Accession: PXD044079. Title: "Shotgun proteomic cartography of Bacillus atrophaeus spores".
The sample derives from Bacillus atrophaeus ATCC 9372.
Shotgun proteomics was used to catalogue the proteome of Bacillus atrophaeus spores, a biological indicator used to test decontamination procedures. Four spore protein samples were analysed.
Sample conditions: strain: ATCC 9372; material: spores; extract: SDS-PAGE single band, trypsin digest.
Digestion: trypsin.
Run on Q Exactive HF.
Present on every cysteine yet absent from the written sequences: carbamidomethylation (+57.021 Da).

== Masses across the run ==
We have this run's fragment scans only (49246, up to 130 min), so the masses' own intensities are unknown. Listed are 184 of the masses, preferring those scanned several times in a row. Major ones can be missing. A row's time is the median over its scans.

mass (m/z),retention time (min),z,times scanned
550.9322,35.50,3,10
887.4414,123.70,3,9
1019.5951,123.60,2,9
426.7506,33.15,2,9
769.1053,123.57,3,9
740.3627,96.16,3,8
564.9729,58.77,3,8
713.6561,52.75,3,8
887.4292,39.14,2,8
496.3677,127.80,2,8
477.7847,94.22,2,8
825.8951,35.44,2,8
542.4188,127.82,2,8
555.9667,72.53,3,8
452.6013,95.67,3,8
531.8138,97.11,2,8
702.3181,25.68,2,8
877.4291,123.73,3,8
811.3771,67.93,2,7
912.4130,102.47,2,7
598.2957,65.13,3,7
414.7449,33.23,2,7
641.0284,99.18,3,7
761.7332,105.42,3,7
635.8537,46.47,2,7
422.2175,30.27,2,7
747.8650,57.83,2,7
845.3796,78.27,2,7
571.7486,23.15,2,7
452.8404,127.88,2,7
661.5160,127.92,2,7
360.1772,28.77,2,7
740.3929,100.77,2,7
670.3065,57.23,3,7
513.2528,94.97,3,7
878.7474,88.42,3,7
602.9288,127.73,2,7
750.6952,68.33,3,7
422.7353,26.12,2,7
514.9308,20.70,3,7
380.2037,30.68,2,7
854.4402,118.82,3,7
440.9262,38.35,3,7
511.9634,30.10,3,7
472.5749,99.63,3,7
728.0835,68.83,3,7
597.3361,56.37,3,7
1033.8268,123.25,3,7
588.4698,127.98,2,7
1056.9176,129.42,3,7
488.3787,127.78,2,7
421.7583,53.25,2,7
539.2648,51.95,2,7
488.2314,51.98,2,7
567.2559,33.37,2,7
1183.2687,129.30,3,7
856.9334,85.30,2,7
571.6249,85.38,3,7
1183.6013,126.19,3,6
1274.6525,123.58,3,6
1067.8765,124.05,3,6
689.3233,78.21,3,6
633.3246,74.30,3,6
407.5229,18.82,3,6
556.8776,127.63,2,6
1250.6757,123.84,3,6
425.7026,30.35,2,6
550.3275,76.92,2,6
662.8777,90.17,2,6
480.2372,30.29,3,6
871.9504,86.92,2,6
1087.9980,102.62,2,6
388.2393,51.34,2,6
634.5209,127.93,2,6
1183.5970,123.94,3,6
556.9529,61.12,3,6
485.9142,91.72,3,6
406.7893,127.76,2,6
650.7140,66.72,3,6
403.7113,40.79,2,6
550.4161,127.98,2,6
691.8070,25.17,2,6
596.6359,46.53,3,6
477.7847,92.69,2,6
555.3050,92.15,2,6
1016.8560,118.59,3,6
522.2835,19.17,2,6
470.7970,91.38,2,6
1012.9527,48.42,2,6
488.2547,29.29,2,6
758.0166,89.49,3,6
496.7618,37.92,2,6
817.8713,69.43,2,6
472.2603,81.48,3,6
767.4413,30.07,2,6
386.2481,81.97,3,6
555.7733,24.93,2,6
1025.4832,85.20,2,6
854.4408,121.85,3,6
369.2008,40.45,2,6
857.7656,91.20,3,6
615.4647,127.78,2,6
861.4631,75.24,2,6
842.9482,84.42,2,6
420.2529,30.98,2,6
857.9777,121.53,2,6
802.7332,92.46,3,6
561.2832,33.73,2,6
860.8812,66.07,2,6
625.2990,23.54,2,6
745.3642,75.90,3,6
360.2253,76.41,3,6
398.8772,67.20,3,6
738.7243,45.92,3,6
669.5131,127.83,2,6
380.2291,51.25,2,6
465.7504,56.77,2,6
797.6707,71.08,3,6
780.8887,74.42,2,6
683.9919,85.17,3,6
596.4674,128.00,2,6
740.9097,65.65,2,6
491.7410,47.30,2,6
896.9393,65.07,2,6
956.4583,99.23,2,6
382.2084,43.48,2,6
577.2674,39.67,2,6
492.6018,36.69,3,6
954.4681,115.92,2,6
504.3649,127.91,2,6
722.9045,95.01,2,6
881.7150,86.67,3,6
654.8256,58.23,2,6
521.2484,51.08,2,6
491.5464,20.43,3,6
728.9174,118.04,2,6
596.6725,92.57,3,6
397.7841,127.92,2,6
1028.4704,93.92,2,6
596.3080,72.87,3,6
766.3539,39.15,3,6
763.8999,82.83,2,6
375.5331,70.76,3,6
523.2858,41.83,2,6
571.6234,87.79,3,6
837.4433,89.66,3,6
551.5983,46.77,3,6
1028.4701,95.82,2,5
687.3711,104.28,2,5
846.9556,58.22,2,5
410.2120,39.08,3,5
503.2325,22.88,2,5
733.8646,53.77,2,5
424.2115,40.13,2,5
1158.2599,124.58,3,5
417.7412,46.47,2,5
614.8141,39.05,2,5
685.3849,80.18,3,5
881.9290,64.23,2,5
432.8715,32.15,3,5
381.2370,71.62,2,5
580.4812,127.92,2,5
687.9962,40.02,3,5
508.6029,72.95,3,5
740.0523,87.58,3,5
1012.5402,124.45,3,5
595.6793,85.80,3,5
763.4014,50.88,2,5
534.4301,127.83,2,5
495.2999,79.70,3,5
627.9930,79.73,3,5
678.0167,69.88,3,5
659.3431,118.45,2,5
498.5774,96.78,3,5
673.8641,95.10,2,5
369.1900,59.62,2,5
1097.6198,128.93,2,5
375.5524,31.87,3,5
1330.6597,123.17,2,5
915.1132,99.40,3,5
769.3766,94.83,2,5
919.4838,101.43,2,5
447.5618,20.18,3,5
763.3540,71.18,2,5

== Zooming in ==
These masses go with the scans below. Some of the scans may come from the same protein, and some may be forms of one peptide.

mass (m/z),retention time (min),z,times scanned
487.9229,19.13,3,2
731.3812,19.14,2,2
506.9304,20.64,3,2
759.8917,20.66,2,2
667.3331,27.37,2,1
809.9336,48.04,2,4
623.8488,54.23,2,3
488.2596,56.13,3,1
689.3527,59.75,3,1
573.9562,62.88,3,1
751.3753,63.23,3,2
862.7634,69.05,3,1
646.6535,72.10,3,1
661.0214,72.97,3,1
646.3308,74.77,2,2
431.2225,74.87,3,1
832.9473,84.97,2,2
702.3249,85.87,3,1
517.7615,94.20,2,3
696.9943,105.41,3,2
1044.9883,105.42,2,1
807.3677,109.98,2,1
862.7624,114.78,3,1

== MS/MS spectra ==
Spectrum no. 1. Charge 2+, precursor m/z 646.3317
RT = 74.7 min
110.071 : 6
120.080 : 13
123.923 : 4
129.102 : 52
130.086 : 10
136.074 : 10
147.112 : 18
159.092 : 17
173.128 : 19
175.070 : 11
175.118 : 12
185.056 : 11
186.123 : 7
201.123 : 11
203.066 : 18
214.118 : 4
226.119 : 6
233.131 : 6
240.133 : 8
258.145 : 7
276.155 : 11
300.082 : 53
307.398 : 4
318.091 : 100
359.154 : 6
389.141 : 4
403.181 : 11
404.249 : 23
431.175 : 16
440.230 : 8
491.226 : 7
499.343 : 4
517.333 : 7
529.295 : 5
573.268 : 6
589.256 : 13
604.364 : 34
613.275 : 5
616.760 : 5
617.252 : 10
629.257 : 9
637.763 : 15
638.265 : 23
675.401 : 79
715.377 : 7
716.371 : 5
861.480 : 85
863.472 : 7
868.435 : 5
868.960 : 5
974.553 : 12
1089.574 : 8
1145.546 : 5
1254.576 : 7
Proposed peptide: DSDLWASIKEK, firm, 99%
Annotated peaks:
mz,ion
318.091,b3
861.480,y7
675.401,y6
300.082,b3-H2O
129.102,y1-H2O
604.364,y5
404.249,y3
173.128,int. SI-CO
147.112,y1
203.066,b2
159.092,W immonium
431.175,b4
589.256,a5
974.553,y8
276.155,y2
403.181,a4
201.123,int. SI
175.070,a2
185.056,b2-H2O
130.086,y1-NH3
617.252,b5
258.145,y2-H2O
517.333,y4
573.268,b10++
1145.546,b10

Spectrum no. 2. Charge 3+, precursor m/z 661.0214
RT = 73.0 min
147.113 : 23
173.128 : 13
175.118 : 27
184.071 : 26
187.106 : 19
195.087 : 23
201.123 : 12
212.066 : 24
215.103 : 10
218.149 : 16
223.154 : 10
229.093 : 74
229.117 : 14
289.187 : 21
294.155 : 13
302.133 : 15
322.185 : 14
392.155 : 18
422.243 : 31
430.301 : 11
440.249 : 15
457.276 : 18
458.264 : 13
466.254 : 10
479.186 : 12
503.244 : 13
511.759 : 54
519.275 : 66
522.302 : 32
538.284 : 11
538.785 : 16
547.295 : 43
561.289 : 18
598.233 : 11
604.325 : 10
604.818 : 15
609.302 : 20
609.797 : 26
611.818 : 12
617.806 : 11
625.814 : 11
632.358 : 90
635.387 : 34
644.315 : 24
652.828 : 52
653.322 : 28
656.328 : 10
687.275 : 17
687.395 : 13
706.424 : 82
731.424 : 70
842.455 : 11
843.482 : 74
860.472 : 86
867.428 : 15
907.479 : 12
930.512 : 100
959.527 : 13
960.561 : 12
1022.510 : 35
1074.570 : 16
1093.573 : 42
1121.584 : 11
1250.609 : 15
Proposed peptide: KTDKLTGYDVEVITEAAK, firm, 99%
Annotated peaks:
mz,ion
632.358,y6
860.472,y8
731.424,y7
519.275,y5
511.759,b9++
1022.510,b9
147.113,y1
289.187,y3
561.289,b10++
1074.570,y10
218.149,y2
1250.609,b11
302.133,int. TEA
503.244,b9-NH3++
959.527,y9
687.395,b6
907.479,b8
201.123,y2-NH3
842.455,y8-H2O
1121.584,b10
625.814,b11++

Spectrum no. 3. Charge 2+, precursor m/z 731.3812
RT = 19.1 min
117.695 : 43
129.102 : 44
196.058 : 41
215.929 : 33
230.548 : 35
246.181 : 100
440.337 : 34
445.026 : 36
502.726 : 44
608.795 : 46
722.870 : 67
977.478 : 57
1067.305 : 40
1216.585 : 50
Proposed peptide: KNNKDITSEADVK, tentative, 60%
Annotated peaks:
mz,ion
246.181,y2
722.870,precursor-NH3++
977.478,y9
1216.585,b11
608.795,b11++
129.102,y1-H2O

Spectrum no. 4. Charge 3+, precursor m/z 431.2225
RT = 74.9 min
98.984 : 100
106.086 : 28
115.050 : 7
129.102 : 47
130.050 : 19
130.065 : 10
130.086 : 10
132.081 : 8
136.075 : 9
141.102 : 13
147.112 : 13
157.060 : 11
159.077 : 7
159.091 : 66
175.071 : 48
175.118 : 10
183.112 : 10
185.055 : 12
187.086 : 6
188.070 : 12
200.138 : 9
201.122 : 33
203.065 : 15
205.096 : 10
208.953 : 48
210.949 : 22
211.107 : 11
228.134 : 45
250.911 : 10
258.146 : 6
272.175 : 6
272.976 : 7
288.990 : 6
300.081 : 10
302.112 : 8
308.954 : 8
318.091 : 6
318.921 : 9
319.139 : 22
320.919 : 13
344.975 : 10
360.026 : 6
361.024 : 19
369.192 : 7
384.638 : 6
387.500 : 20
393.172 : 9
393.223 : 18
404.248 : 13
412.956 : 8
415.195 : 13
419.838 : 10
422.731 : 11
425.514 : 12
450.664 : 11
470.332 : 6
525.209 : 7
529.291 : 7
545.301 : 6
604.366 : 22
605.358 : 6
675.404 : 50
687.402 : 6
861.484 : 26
Same neutral mass as scan 1, at another charge and at about the same time. Shared peaks include scan 1's b2, b3, y1, y3, y5, y6 and y7.
Proposed peptide: DSDLWASIKEK, firm, 99%
Annotated peaks:
mz,ion
159.091,W immonium
675.404,y6
175.071,a2
129.102,y1-H2O
861.484,y7
604.366,y5
203.065,b2
415.195,int. DLW
147.112,y1
404.248,y3
185.055,b2-H2O
422.731,y7-NH3++
130.086,y1-NH3
300.081,b3-H2O
318.091,b3
258.146,y2-H2O
545.301,y9++

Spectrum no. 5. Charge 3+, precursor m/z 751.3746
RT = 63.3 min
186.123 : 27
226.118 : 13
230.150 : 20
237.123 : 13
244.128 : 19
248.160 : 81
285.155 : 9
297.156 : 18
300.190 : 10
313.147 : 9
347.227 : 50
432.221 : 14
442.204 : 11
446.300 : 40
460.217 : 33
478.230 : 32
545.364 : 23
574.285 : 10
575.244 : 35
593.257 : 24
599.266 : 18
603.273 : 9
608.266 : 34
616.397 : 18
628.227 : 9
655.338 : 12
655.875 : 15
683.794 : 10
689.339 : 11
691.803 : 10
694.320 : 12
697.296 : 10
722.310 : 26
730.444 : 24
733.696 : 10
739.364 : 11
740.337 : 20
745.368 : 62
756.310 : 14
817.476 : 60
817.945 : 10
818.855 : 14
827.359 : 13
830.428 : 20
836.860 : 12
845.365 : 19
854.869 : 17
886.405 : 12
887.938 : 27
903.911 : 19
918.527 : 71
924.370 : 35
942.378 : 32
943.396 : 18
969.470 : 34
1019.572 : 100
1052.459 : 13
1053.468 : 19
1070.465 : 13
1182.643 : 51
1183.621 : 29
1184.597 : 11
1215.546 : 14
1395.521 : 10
Proposed peptide: EGKYDFSDKYTTSNAVVVTK, firm, 99%
Annotated peaks:
mz,ion
1019.572,y10
248.160,y2
918.527,y9
745.368,precursor-H2O+++
817.476,y8
1182.643,y11
347.227,y3
446.300,y4
924.370,b8-H2O
575.244,b5-H2O
969.470,y17++
608.266,b10-H2O++
460.217,b4-H2O
478.230,b4
942.378,b8
887.938,y16++
186.123,int. GK
722.310,b6-H2O
730.444,y7
593.257,b5
545.364,y5
230.150,y2-H2O
740.337,b6
830.428,y15++
1053.468,b9-NH3
903.911,b16++
845.365,b15-H2O++
244.128,int. DK
297.156,b3-H2O
616.397,y6
655.875,y12++
1215.546,b10-H2O
818.855,b14++
1052.459,b9-H2O
1070.465,b9
827.359,b7
300.190,y6-NH3++
285.155,int. NAV

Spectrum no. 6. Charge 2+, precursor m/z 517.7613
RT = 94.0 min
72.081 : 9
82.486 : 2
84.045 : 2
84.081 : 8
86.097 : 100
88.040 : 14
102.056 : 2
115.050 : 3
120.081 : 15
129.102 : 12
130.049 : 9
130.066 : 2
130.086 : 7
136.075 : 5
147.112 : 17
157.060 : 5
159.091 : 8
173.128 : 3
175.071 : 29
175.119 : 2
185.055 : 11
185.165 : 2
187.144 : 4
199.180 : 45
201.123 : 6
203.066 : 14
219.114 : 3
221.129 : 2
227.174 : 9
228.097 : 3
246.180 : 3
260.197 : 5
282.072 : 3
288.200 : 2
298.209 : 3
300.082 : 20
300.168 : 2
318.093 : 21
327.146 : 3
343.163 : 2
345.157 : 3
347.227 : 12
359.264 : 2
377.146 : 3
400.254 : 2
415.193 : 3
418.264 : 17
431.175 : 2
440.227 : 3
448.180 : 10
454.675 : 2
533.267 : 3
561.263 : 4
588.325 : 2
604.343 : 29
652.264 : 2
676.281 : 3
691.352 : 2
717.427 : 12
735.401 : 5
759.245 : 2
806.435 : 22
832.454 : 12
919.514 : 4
Against scan 4, this peptide measures about 257.14 Da lighter. Recurring here: scan 4's b2, b3 and y1. Moved by the same mass: scan 4's y5 to 347.227 (y3 here), y6 to 418.264 (y4 here), y7 to 604.343 (y5 here).
Proposed peptide: DSDLWASIK, firm, 99%
Annotated peaks:
mz,ion
86.097,L/I immonium
175.071,a2
604.343,y5
318.093,b3
300.082,b3-H2O
418.264,y4
147.112,y1
203.066,b2
88.040,a1
832.454,y7
717.427,y6
347.227,y3
129.102,y1-H2O
185.055,b2-H2O
84.081,K-NH3 immonium
159.091,W immonium
130.086,y1-NH3
201.123,y4-NH3++
260.197,y2
345.157,int. WAS
327.146,int. WAS-H2O
415.193,int. DLW
431.175,b4
300.168,int. LW
400.254,y4-H2O

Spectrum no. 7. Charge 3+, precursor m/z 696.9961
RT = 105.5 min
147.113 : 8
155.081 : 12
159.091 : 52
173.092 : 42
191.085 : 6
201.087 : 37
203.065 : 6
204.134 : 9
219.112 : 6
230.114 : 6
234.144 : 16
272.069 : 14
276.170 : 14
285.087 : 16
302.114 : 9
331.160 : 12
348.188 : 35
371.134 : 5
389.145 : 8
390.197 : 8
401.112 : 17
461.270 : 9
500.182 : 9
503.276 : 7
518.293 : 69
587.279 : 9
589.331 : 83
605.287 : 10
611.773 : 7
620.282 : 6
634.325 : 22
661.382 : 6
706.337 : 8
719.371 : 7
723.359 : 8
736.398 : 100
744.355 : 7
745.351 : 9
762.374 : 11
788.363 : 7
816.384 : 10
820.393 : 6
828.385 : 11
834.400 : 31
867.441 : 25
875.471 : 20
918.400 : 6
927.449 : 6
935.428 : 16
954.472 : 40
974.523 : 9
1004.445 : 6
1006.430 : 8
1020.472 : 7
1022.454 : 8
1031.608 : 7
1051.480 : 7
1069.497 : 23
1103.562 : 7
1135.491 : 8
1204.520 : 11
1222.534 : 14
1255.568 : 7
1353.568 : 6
Proposed peptide: AEFKETQWDSMFAGLNSK, firm, 99%
Annotated peaks:
mz,ion
736.398,y7
589.331,y6
518.293,y5
159.091,W immonium
173.092,a2
954.472,y9
201.087,b2
348.188,y3
834.400,b7
867.441,y8
1069.497,y10
234.144,y2
1222.534,b10
276.170,int. FK
331.160,y3-NH3
1204.520,b10-H2O
605.287,b5
816.384,b7-H2O
587.279,b5-H2O
461.270,y4
302.114,int. WD
147.113,y1
389.145,int. WDS
1135.491,b9
706.337,b6
611.773,b10++
1255.568,y11
1020.472,b8
719.371,y7-NH3
1051.480,y10-H2O
230.114,b4-NH3++
219.112,int. FA
203.065,int. DS
1353.568,b11
371.134,int. WDS-H2O

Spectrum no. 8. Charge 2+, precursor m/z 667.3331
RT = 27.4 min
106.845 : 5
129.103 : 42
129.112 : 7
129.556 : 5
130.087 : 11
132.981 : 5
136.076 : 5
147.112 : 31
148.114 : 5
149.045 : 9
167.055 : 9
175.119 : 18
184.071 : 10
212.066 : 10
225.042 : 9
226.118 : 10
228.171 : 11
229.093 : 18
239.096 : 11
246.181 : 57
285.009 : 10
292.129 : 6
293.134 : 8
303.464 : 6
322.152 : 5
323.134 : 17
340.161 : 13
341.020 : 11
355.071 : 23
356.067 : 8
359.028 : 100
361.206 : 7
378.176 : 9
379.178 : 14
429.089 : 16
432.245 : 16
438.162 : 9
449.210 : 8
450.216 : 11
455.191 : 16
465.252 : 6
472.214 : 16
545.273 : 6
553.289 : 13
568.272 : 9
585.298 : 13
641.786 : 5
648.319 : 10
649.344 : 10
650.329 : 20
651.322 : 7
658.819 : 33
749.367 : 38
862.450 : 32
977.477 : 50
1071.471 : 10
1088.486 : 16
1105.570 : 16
Proposed peptide: NNKDITSEADVK, firm, 99%
Annotated peaks:
mz,ion
246.181,y2
977.477,y9
129.103,y1-H2O
749.367,y7
658.819,precursor-NH3++
862.450,y8
147.112,y1
229.093,b2
472.214,b4
432.245,y4
1105.570,y10
1088.486,b10
455.191,b4-NH3
340.161,b3-NH3
553.289,y10++
585.298,b5
130.087,y1-NH3
228.171,y2-H2O
648.319,y6
212.066,b2-NH3
568.272,b5-NH3
361.206,y3
148.114,y1 13C

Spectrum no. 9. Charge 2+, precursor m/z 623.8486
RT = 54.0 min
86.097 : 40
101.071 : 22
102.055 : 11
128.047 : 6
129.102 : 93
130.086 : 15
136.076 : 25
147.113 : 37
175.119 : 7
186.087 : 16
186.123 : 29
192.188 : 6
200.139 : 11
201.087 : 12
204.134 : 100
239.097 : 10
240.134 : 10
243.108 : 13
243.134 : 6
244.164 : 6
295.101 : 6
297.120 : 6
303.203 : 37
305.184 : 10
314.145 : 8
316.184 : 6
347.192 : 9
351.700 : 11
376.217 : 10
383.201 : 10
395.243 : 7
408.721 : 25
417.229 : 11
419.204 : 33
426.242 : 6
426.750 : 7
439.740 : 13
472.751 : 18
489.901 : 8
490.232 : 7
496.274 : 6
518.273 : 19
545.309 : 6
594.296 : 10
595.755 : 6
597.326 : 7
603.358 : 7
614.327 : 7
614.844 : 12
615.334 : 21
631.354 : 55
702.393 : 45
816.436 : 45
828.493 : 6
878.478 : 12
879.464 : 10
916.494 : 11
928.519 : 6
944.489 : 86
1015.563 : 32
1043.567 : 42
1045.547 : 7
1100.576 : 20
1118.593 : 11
Proposed peptide: RFDVIANQVGK, firm, 99%
Annotated peaks:
mz,ion
204.134,y2
129.102,y1-H2O
944.489,b8
631.354,b5
816.436,b7
702.393,b6
1043.567,b9
86.097,L/I immonium
303.203,y3
147.113,y1
419.204,b3
1015.563,a9
186.123,y2-H2O
408.721,b7++
101.071,Q immonium
615.334,precursor-NH3++
1100.576,b10
518.273,b4
472.751,b8++
186.087,int. AN
130.086,y1-NH3
243.108,int. NQ
614.844,precursor-H2O++
916.494,a8
351.700,b6++
314.145,int. ANQ
603.358,a5
614.327,b5-NH3
828.493,y8
316.184,b5++
545.309,y5

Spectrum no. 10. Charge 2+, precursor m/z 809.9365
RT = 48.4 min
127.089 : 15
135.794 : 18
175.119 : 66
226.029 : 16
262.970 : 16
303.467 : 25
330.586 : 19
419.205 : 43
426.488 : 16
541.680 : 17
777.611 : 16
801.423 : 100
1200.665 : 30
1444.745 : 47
Proposed peptide: RFDVIANQVGKTDR, tentative, 60%
Annotated peaks:
mz,ion
801.423,precursor-NH3++
175.119,y1
1444.745,b13
419.205,b3
1200.665,y11

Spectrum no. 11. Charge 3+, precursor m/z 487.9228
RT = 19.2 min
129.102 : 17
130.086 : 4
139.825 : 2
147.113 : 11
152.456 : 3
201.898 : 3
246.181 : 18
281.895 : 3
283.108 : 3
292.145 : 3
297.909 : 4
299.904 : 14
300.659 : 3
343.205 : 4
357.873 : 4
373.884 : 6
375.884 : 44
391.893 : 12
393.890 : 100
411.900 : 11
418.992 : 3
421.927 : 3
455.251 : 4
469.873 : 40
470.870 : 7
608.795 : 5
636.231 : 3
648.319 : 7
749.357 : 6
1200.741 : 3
Relative to scan 8, the neutral mass is about 128.09 Da heavier. Recurring here: that scan's y1, y2 and y6.
Proposed peptide: KNNKDITSEADVK, good, 90%
Annotated peaks:
mz,ion
246.181,y2
129.102,y1-H2O
147.113,y1
648.319,y6
608.795,b11++
130.086,y1-NH3
300.659,b5++
292.145,b5-NH3++

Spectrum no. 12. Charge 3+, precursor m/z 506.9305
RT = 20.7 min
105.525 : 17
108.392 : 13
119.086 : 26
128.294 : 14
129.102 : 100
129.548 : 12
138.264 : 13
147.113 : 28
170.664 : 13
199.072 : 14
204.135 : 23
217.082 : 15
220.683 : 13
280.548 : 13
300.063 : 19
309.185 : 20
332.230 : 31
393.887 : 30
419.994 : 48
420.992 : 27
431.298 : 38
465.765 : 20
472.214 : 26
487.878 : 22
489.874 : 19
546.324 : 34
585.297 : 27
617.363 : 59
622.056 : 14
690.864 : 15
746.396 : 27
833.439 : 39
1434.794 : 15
Compared with scan 8, this peptide measures about 185.12 Da heavier. Shared peaks include scan 8's b4, b5 and y1. Shifted by that mass: scan 8's y2 to 431.298 (y4 here), y3 to 546.324 (y5 here), y4 to 617.363 (y6 here), y6 to 833.439 (y8 here).
Proposed peptide: NNKDITSEADVKGK, firm, 99%
Annotated peaks:
mz,ion
129.102,y1-H2O
617.363,y6
833.439,y8
431.298,y4
546.324,y5
332.230,y3
147.113,y1
585.297,b5
472.214,b4
204.135,y2
309.185,y6++
217.082,int. SE
199.072,int. SE-H2O

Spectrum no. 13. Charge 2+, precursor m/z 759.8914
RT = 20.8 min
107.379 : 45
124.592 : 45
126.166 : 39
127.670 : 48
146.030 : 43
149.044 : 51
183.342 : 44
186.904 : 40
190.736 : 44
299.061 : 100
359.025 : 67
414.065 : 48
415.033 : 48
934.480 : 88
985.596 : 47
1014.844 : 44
Proposed peptide: NNKDITSEADVKGK, tentative, 60%
Annotated peaks:
mz,ion
934.480,y9

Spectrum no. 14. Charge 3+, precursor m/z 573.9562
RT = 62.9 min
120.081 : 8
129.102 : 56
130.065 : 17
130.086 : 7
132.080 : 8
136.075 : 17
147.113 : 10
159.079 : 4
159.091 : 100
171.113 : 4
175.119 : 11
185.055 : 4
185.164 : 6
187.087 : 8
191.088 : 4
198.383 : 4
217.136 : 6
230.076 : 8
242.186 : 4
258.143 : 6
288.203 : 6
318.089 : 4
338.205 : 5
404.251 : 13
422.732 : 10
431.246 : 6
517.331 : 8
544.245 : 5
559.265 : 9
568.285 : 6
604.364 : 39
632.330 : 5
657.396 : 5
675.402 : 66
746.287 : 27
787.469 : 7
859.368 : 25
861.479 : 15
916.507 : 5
Relative to scan 1, this peptide measures about 428.20 Da heavier. The peaks in common include scan 1's y1, y3, y4, y5, y6 and y7. Shifted by that mass: that scan's b3 to 746.287 (b7 here), b4 to 859.368 (b8 here).
Proposed peptide: DNAKDSDLWASIKEK, firm, 99%
Annotated peaks:
mz,ion
159.091,W immonium
675.402,y6
129.102,y1-H2O
604.364,y5
746.287,b7
859.368,b8
861.479,y7
404.251,y3
422.732,y7-NH3++
147.113,y1
517.331,y4
230.076,b2
130.086,y1-NH3
568.285,precursor-NH3+++
258.143,y2-H2O
431.246,y7++
544.245,b5
657.396,y6-H2O
338.205,y6++
242.186,int. IK
318.089,int. DSD

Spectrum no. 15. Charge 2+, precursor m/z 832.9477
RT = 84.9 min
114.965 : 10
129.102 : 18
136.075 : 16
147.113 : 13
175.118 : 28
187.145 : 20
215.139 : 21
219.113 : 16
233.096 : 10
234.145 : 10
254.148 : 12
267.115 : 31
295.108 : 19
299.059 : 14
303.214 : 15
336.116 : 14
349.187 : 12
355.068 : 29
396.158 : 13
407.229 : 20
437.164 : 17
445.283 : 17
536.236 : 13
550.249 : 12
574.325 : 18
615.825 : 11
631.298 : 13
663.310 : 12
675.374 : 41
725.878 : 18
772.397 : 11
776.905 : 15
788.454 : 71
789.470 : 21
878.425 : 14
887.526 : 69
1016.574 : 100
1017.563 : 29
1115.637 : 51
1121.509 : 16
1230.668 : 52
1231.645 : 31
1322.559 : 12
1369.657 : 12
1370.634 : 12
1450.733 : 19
Proposed peptide: LTGYDVEVITEAAKR, firm, 99%
Annotated peaks:
mz,ion
1016.574,y9
788.454,y7
887.526,y8
1230.668,y11
1115.637,y10
675.374,y6
175.118,y1
215.139,b2
187.145,a2
1450.733,y13
574.325,y5
725.878,y13++
445.283,y4
437.164,int. TGYD
136.075,Y immonium
303.214,y2
336.116,int. GYD
631.298,b6-H2O
254.148,b3-H2O
550.249,b5

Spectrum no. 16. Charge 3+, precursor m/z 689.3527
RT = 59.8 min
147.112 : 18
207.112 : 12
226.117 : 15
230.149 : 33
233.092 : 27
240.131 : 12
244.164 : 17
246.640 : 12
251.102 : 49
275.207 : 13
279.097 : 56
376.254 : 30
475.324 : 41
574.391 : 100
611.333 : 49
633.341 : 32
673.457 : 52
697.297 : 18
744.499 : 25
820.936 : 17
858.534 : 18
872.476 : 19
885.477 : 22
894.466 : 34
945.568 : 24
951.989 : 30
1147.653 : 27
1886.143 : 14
Proposed peptide: YDFSDKYTTSNAVVVTKK, firm, 99%
Annotated peaks:
mz,ion
574.391,y5
279.097,b2
673.457,y6
251.102,a2
475.324,y4
894.466,y16++
230.149,int. TK
376.254,y3
951.989,y17++
1147.653,y11
744.499,y7
945.568,y9
885.477,y16-H2O++
697.297,b12++
147.112,y1
858.534,y8
820.936,y15++
275.207,y2

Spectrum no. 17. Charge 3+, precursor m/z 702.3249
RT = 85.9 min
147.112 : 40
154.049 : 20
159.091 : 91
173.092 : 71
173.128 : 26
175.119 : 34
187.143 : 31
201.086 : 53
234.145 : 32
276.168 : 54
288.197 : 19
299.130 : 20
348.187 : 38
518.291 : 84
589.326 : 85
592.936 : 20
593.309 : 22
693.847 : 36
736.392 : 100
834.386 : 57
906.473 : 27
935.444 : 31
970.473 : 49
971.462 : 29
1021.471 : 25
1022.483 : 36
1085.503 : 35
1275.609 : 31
Relative to scan 7, this peptide measures about 15.99 Da heavier. The peaks in common include scan 7's b2, b7, y1, y2, y3, y5, y6 and y7. Shifted by that mass: that scan's y9 to 970.473, y10 to 1085.503.
Proposed peptide: AEFKETQWDSM(+15.99)FAGLNSK, firm, 99%
Annotated peaks:
mz,ion
736.392,y7
159.091,W immonium
589.326,y6
518.291,y5
173.092,a2
834.386,b7
276.168,int. FK
201.086,b2
970.473,y9
147.112,y1
348.187,y3
1085.503,y10
234.145,y2

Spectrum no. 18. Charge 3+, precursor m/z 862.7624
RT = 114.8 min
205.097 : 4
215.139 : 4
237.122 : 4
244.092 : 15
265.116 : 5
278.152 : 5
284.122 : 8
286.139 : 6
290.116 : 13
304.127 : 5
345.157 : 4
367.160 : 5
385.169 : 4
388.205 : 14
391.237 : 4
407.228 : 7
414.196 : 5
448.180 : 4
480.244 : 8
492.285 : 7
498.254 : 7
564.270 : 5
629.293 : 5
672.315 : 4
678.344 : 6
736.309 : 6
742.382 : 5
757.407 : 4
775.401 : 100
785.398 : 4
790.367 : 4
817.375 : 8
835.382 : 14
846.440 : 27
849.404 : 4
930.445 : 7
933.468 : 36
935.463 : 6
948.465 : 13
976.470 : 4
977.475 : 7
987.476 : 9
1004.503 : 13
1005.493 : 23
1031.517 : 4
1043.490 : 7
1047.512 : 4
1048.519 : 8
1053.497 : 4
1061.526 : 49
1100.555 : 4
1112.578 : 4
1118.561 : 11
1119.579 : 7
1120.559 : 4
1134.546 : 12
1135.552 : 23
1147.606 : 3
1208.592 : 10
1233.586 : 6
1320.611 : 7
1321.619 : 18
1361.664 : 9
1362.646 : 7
Proposed peptide: GVLTVGTEGTYEPFTYHDKKTDK, tentative, 60%; alternatively YTGLEGDVLGIDQFGASAPGETIM(+15.99)K isolated at M+1, speculative, 20%
Another sequence also explains some of the peaks.
Annotated peaks (best match):
mz,ion
1135.552,y9
1118.561,y9-NH3
1361.664,y11-H2O
1048.519,b19++
1362.646,y11-NH3
757.407,b8

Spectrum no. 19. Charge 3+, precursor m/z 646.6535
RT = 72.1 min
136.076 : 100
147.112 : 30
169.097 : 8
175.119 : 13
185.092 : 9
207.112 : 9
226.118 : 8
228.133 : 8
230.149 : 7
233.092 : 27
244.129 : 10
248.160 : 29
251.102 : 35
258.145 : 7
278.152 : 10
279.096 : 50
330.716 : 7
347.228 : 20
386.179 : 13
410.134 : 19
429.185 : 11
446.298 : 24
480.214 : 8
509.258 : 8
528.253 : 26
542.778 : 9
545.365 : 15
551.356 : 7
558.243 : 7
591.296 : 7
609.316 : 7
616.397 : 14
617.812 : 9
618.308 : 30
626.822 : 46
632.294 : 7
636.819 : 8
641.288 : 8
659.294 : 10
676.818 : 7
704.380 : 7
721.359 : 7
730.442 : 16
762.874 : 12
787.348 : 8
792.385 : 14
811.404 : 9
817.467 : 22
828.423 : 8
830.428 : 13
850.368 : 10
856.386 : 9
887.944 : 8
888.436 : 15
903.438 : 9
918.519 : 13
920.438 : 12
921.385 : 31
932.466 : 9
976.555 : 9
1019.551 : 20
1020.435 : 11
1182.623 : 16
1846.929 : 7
Compared with scan 16, this peptide measures about 128.10 Da lighter. Shared peaks include that scan's b2 and y1. Moved by the same mass: that scan's y3 to 248.160 (y2 here), y4 to 347.228 (y3 here), y5 to 446.298 (y4 here), y6 to 545.365 (y5 here), y7 to 616.397 (y6 here).
Proposed peptide: YDFSDKYTTSNAVVVTK, firm, 99%
Annotated peaks:
mz,ion
136.076,Y immonium
279.096,b2
251.102,a2
147.112,y1
248.160,y2
446.298,y4
817.467,y8
347.228,y3
1182.623,y11
730.442,y7
545.365,y5
616.397,y6
830.428,y15++
918.519,y9
1020.435,b8
244.129,int. DK
787.348,b14-H2O++
887.944,y16++
230.149,y2-H2O
704.380,y13-H2O++

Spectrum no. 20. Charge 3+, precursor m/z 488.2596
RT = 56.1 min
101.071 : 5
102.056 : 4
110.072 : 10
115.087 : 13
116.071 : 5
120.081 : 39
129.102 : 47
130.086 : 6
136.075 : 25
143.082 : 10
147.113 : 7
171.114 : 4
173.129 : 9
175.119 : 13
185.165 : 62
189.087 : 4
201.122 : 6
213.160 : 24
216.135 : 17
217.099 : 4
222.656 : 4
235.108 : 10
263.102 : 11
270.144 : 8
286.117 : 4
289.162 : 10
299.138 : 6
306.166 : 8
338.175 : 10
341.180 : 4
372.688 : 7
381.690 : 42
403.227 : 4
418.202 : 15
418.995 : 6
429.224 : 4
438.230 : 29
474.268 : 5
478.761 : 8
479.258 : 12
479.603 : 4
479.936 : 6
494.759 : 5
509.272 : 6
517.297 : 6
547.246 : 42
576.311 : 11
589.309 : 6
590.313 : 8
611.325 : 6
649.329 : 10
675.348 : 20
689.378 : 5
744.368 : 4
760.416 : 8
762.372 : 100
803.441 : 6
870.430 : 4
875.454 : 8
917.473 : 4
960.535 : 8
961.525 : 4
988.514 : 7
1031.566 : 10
Proposed peptide: FDVIANQVGKTDR, good, 90%
Annotated peaks:
mz,ion
120.081,F immonium
175.119,y1
263.102,b2
576.311,y5
235.108,a2
988.514,y9
803.441,y7
494.759,y9++
101.071,Q immonium
870.430,b8-NH3
917.473,y8

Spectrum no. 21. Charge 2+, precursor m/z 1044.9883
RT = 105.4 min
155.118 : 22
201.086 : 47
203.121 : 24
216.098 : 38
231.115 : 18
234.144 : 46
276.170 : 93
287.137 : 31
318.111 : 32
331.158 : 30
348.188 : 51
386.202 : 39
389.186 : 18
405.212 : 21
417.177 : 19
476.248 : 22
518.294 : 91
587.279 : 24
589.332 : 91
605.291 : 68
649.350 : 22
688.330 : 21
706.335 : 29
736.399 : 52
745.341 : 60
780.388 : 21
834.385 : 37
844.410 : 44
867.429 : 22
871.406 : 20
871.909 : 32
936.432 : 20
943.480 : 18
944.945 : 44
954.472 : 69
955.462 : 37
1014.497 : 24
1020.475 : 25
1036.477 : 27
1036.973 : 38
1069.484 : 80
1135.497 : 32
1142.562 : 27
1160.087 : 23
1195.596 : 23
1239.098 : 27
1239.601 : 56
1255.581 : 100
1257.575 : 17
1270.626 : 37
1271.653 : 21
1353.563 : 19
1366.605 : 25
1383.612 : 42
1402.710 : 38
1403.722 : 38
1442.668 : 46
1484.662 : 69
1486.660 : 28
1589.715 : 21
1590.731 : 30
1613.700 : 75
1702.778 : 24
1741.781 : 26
The same neutral mass as scan 7, in a different charge state and at about the same time. The peaks in common include scan 7's y3, y5, y6, y7, y8, y9, y10 and y11.
Proposed peptide: AEFKETQWDSMFAGLNSK, firm, 99%
Annotated peaks:
mz,ion
1255.581,y11
276.170,int. FK
589.332,y6
518.294,y5
1069.484,y10
1613.700,y14
1484.662,y13
954.472,y9
605.291,b5
736.399,y7
348.188,y3
201.086,b2
234.144,y2
944.945,y16++
1383.612,y12
1036.973,precursor-NH3++ 13C
834.385,b7
1135.497,b9
871.909,b15++ 13C
331.158,y3-NH3
706.335,b6
1036.477,precursor-NH3++
1741.781,b15
1020.475,b8
1366.605,y12-NH3
587.279,b5-H2O
867.429,y8
476.248,b4
405.212,int. EFK
688.330,b6-H2O
936.432,y16-NH3++
871.406,b15++
1353.563,b11

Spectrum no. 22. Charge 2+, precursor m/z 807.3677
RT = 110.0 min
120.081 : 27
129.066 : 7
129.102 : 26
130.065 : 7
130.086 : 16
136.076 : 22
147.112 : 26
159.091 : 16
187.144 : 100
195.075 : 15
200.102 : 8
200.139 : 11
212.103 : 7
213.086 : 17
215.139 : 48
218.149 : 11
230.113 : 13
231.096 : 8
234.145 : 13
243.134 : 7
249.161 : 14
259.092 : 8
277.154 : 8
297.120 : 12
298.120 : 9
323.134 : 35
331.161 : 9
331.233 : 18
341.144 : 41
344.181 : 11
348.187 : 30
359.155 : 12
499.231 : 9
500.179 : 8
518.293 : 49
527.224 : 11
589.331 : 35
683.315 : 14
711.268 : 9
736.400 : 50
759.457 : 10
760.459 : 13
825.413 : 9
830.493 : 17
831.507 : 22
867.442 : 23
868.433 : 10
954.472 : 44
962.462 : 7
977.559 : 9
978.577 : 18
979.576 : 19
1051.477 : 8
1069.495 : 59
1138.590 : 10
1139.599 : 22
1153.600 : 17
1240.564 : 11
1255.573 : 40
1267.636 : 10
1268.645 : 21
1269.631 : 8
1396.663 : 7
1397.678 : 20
Relative to scan 21, this peptide measures about 475.24 Da lighter. The peaks in common include that scan's y3, y5, y6, y7, y8, y9, y10 and y11. Moved by the same mass: that scan's b6 to 231.096 (b2 here).
Proposed peptide: ETQWDSMFAGLNSK, firm, 99%
Annotated peaks:
mz,ion
1069.495,y10
736.400,y7
518.293,y5
954.472,y9
341.144,b3-H2O
1255.573,y11
589.331,y6
348.187,y3
120.081,F immonium
147.112,y1
129.102,y1-H2O
867.442,y8
213.086,b2-H2O
159.091,W immonium
130.086,y1-NH3
683.315,y12-H2O++
234.145,y2
230.113,int. TQ
359.155,b3
527.224,b4-H2O
331.161,a3
231.096,b2
1051.477,y10-H2O
129.066,int. AG
212.103,int. TQ-H2O

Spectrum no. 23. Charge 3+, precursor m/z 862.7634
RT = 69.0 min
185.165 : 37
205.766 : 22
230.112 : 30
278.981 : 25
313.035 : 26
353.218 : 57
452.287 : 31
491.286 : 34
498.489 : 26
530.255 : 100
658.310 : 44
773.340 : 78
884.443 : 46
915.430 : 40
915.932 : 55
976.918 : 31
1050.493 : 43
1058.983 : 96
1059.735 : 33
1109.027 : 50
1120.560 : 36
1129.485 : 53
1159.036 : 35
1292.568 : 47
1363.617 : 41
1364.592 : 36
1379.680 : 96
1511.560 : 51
Proposed peptide: GVLTVGTEGTYEPFTYHDKKTDK, tentative, 60%
Annotated peaks:
mz,ion
1379.680,y11
1058.983,y18++
353.218,b4-H2O
915.932,y15++ 13C
915.430,y15++
1159.036,y20++
452.287,b5-H2O

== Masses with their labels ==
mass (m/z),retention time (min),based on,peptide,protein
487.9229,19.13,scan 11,KNNKDITSEADVK,Cystine ABC transporter (Substrate-binding lipoprotein) (A0ABM5M4V6)
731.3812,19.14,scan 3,KNNKDITSEADVK (uncertain),"Cystine ABC transporter (Substrate-binding lipoprotein) (A0ABM5M4V6), if the peptide is right"
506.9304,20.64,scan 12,NNKDITSEADVKGK,Cystine ABC transporter (Substrate-binding lipoprotein) (A0ABM5M4V6)
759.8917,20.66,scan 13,NNKDITSEADVKGK (uncertain),"Cystine ABC transporter (Substrate-binding lipoprotein) (A0ABM5M4V6), if the peptide is right"
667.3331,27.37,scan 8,NNKDITSEADVK,Cystine ABC transporter (Substrate-binding lipoprotein) (A0ABM5M4V6)
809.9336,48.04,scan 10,RFDVIANQVGKTDR (uncertain),"Cystine ABC transporter (Substrate-binding lipoprotein) (A0ABM5M4V6), if the peptide is right"
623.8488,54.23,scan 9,RFDVIANQVGK,Cystine ABC transporter (Substrate-binding lipoprotein) (A0ABM5M4V6)
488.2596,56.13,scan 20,FDVIANQVGKTDR,Cystine ABC transporter (Substrate-binding lipoprotein) (A0ABM5M4V6)
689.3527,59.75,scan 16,YDFSDKYTTSNAVVVTKK,Cystine ABC transporter (Substrate-binding lipoprotein) (A0ABM5M4V6)
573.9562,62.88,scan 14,DNAKDSDLWASIKEK,Cystine ABC transporter (Substrate-binding lipoprotein) (A0ABM5M4V6)
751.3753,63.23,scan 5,EGKYDFSDKYTTSNAVVVTK,Cystine ABC transporter (Substrate-binding lipoprotein) (A0ABM5M4V6)
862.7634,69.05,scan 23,GVLTVGTEGTYEPFTYHDKKTDK (uncertain),"Cystine ABC transporter (Substrate-binding lipoprotein) (A0ABM5M4V6), if the peptide is right"
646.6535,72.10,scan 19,YDFSDKYTTSNAVVVTK,Cystine ABC transporter (Substrate-binding lipoprotein) (A0ABM5M4V6)
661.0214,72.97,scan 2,KTDKLTGYDVEVITEAAK,Cystine ABC transporter (Substrate-binding lipoprotein) (A0ABM5M4V6)
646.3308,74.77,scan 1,DSDLWASIKEK,Cystine ABC transporter (Substrate-binding lipoprotein) (A0ABM5M4V6)
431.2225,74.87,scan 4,DSDLWASIKEK,Cystine ABC transporter (Substrate-binding lipoprotein) (A0ABM5M4V6)
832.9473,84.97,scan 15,LTGYDVEVITEAAKR,Cystine ABC transporter (Substrate-binding lipoprotein) (A0ABM5M4V6)
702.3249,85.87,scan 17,AEFKETQWDSM(+15.99)FAGLNSK,Cystine ABC transporter (Substrate-binding lipoprotein) (A0ABM5M4V6)
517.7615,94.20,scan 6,DSDLWASIK,Cystine ABC transporter (Substrate-binding lipoprotein) (A0ABM5M4V6)
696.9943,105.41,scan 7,AEFKETQWDSMFAGLNSK,Cystine ABC transporter (Substrate-binding lipoprotein) (A0ABM5M4V6)
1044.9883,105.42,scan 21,AEFKETQWDSMFAGLNSK,Cystine ABC transporter (Substrate-binding lipoprotein) (A0ABM5M4V6)
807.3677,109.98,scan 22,ETQWDSMFAGLNSK,Cystine ABC transporter (Substrate-binding lipoprotein) (A0ABM5M4V6)
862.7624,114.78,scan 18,GVLTVGTEGTYEPFTYHDKKTDK (uncertain),"Cystine ABC transporter (Substrate-binding lipoprotein) (A0ABM5M4V6), if the peptide is right"

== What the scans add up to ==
- Scans 1, 2, 4, 5, 6, 7, 8, 9, 11, 12, 14, 15, 16, 17, 19, 20, 21 and 22: 15 peptides of Cystine ABC transporter (Substrate-binding lipoprotein) (BATR1942_20480, A0ABM5M4V6). These scans cover residues 30-44, 64-82 and 87-153 of its 268 residues. Scans 3, 10, 13, 18 and 23 may belong here too.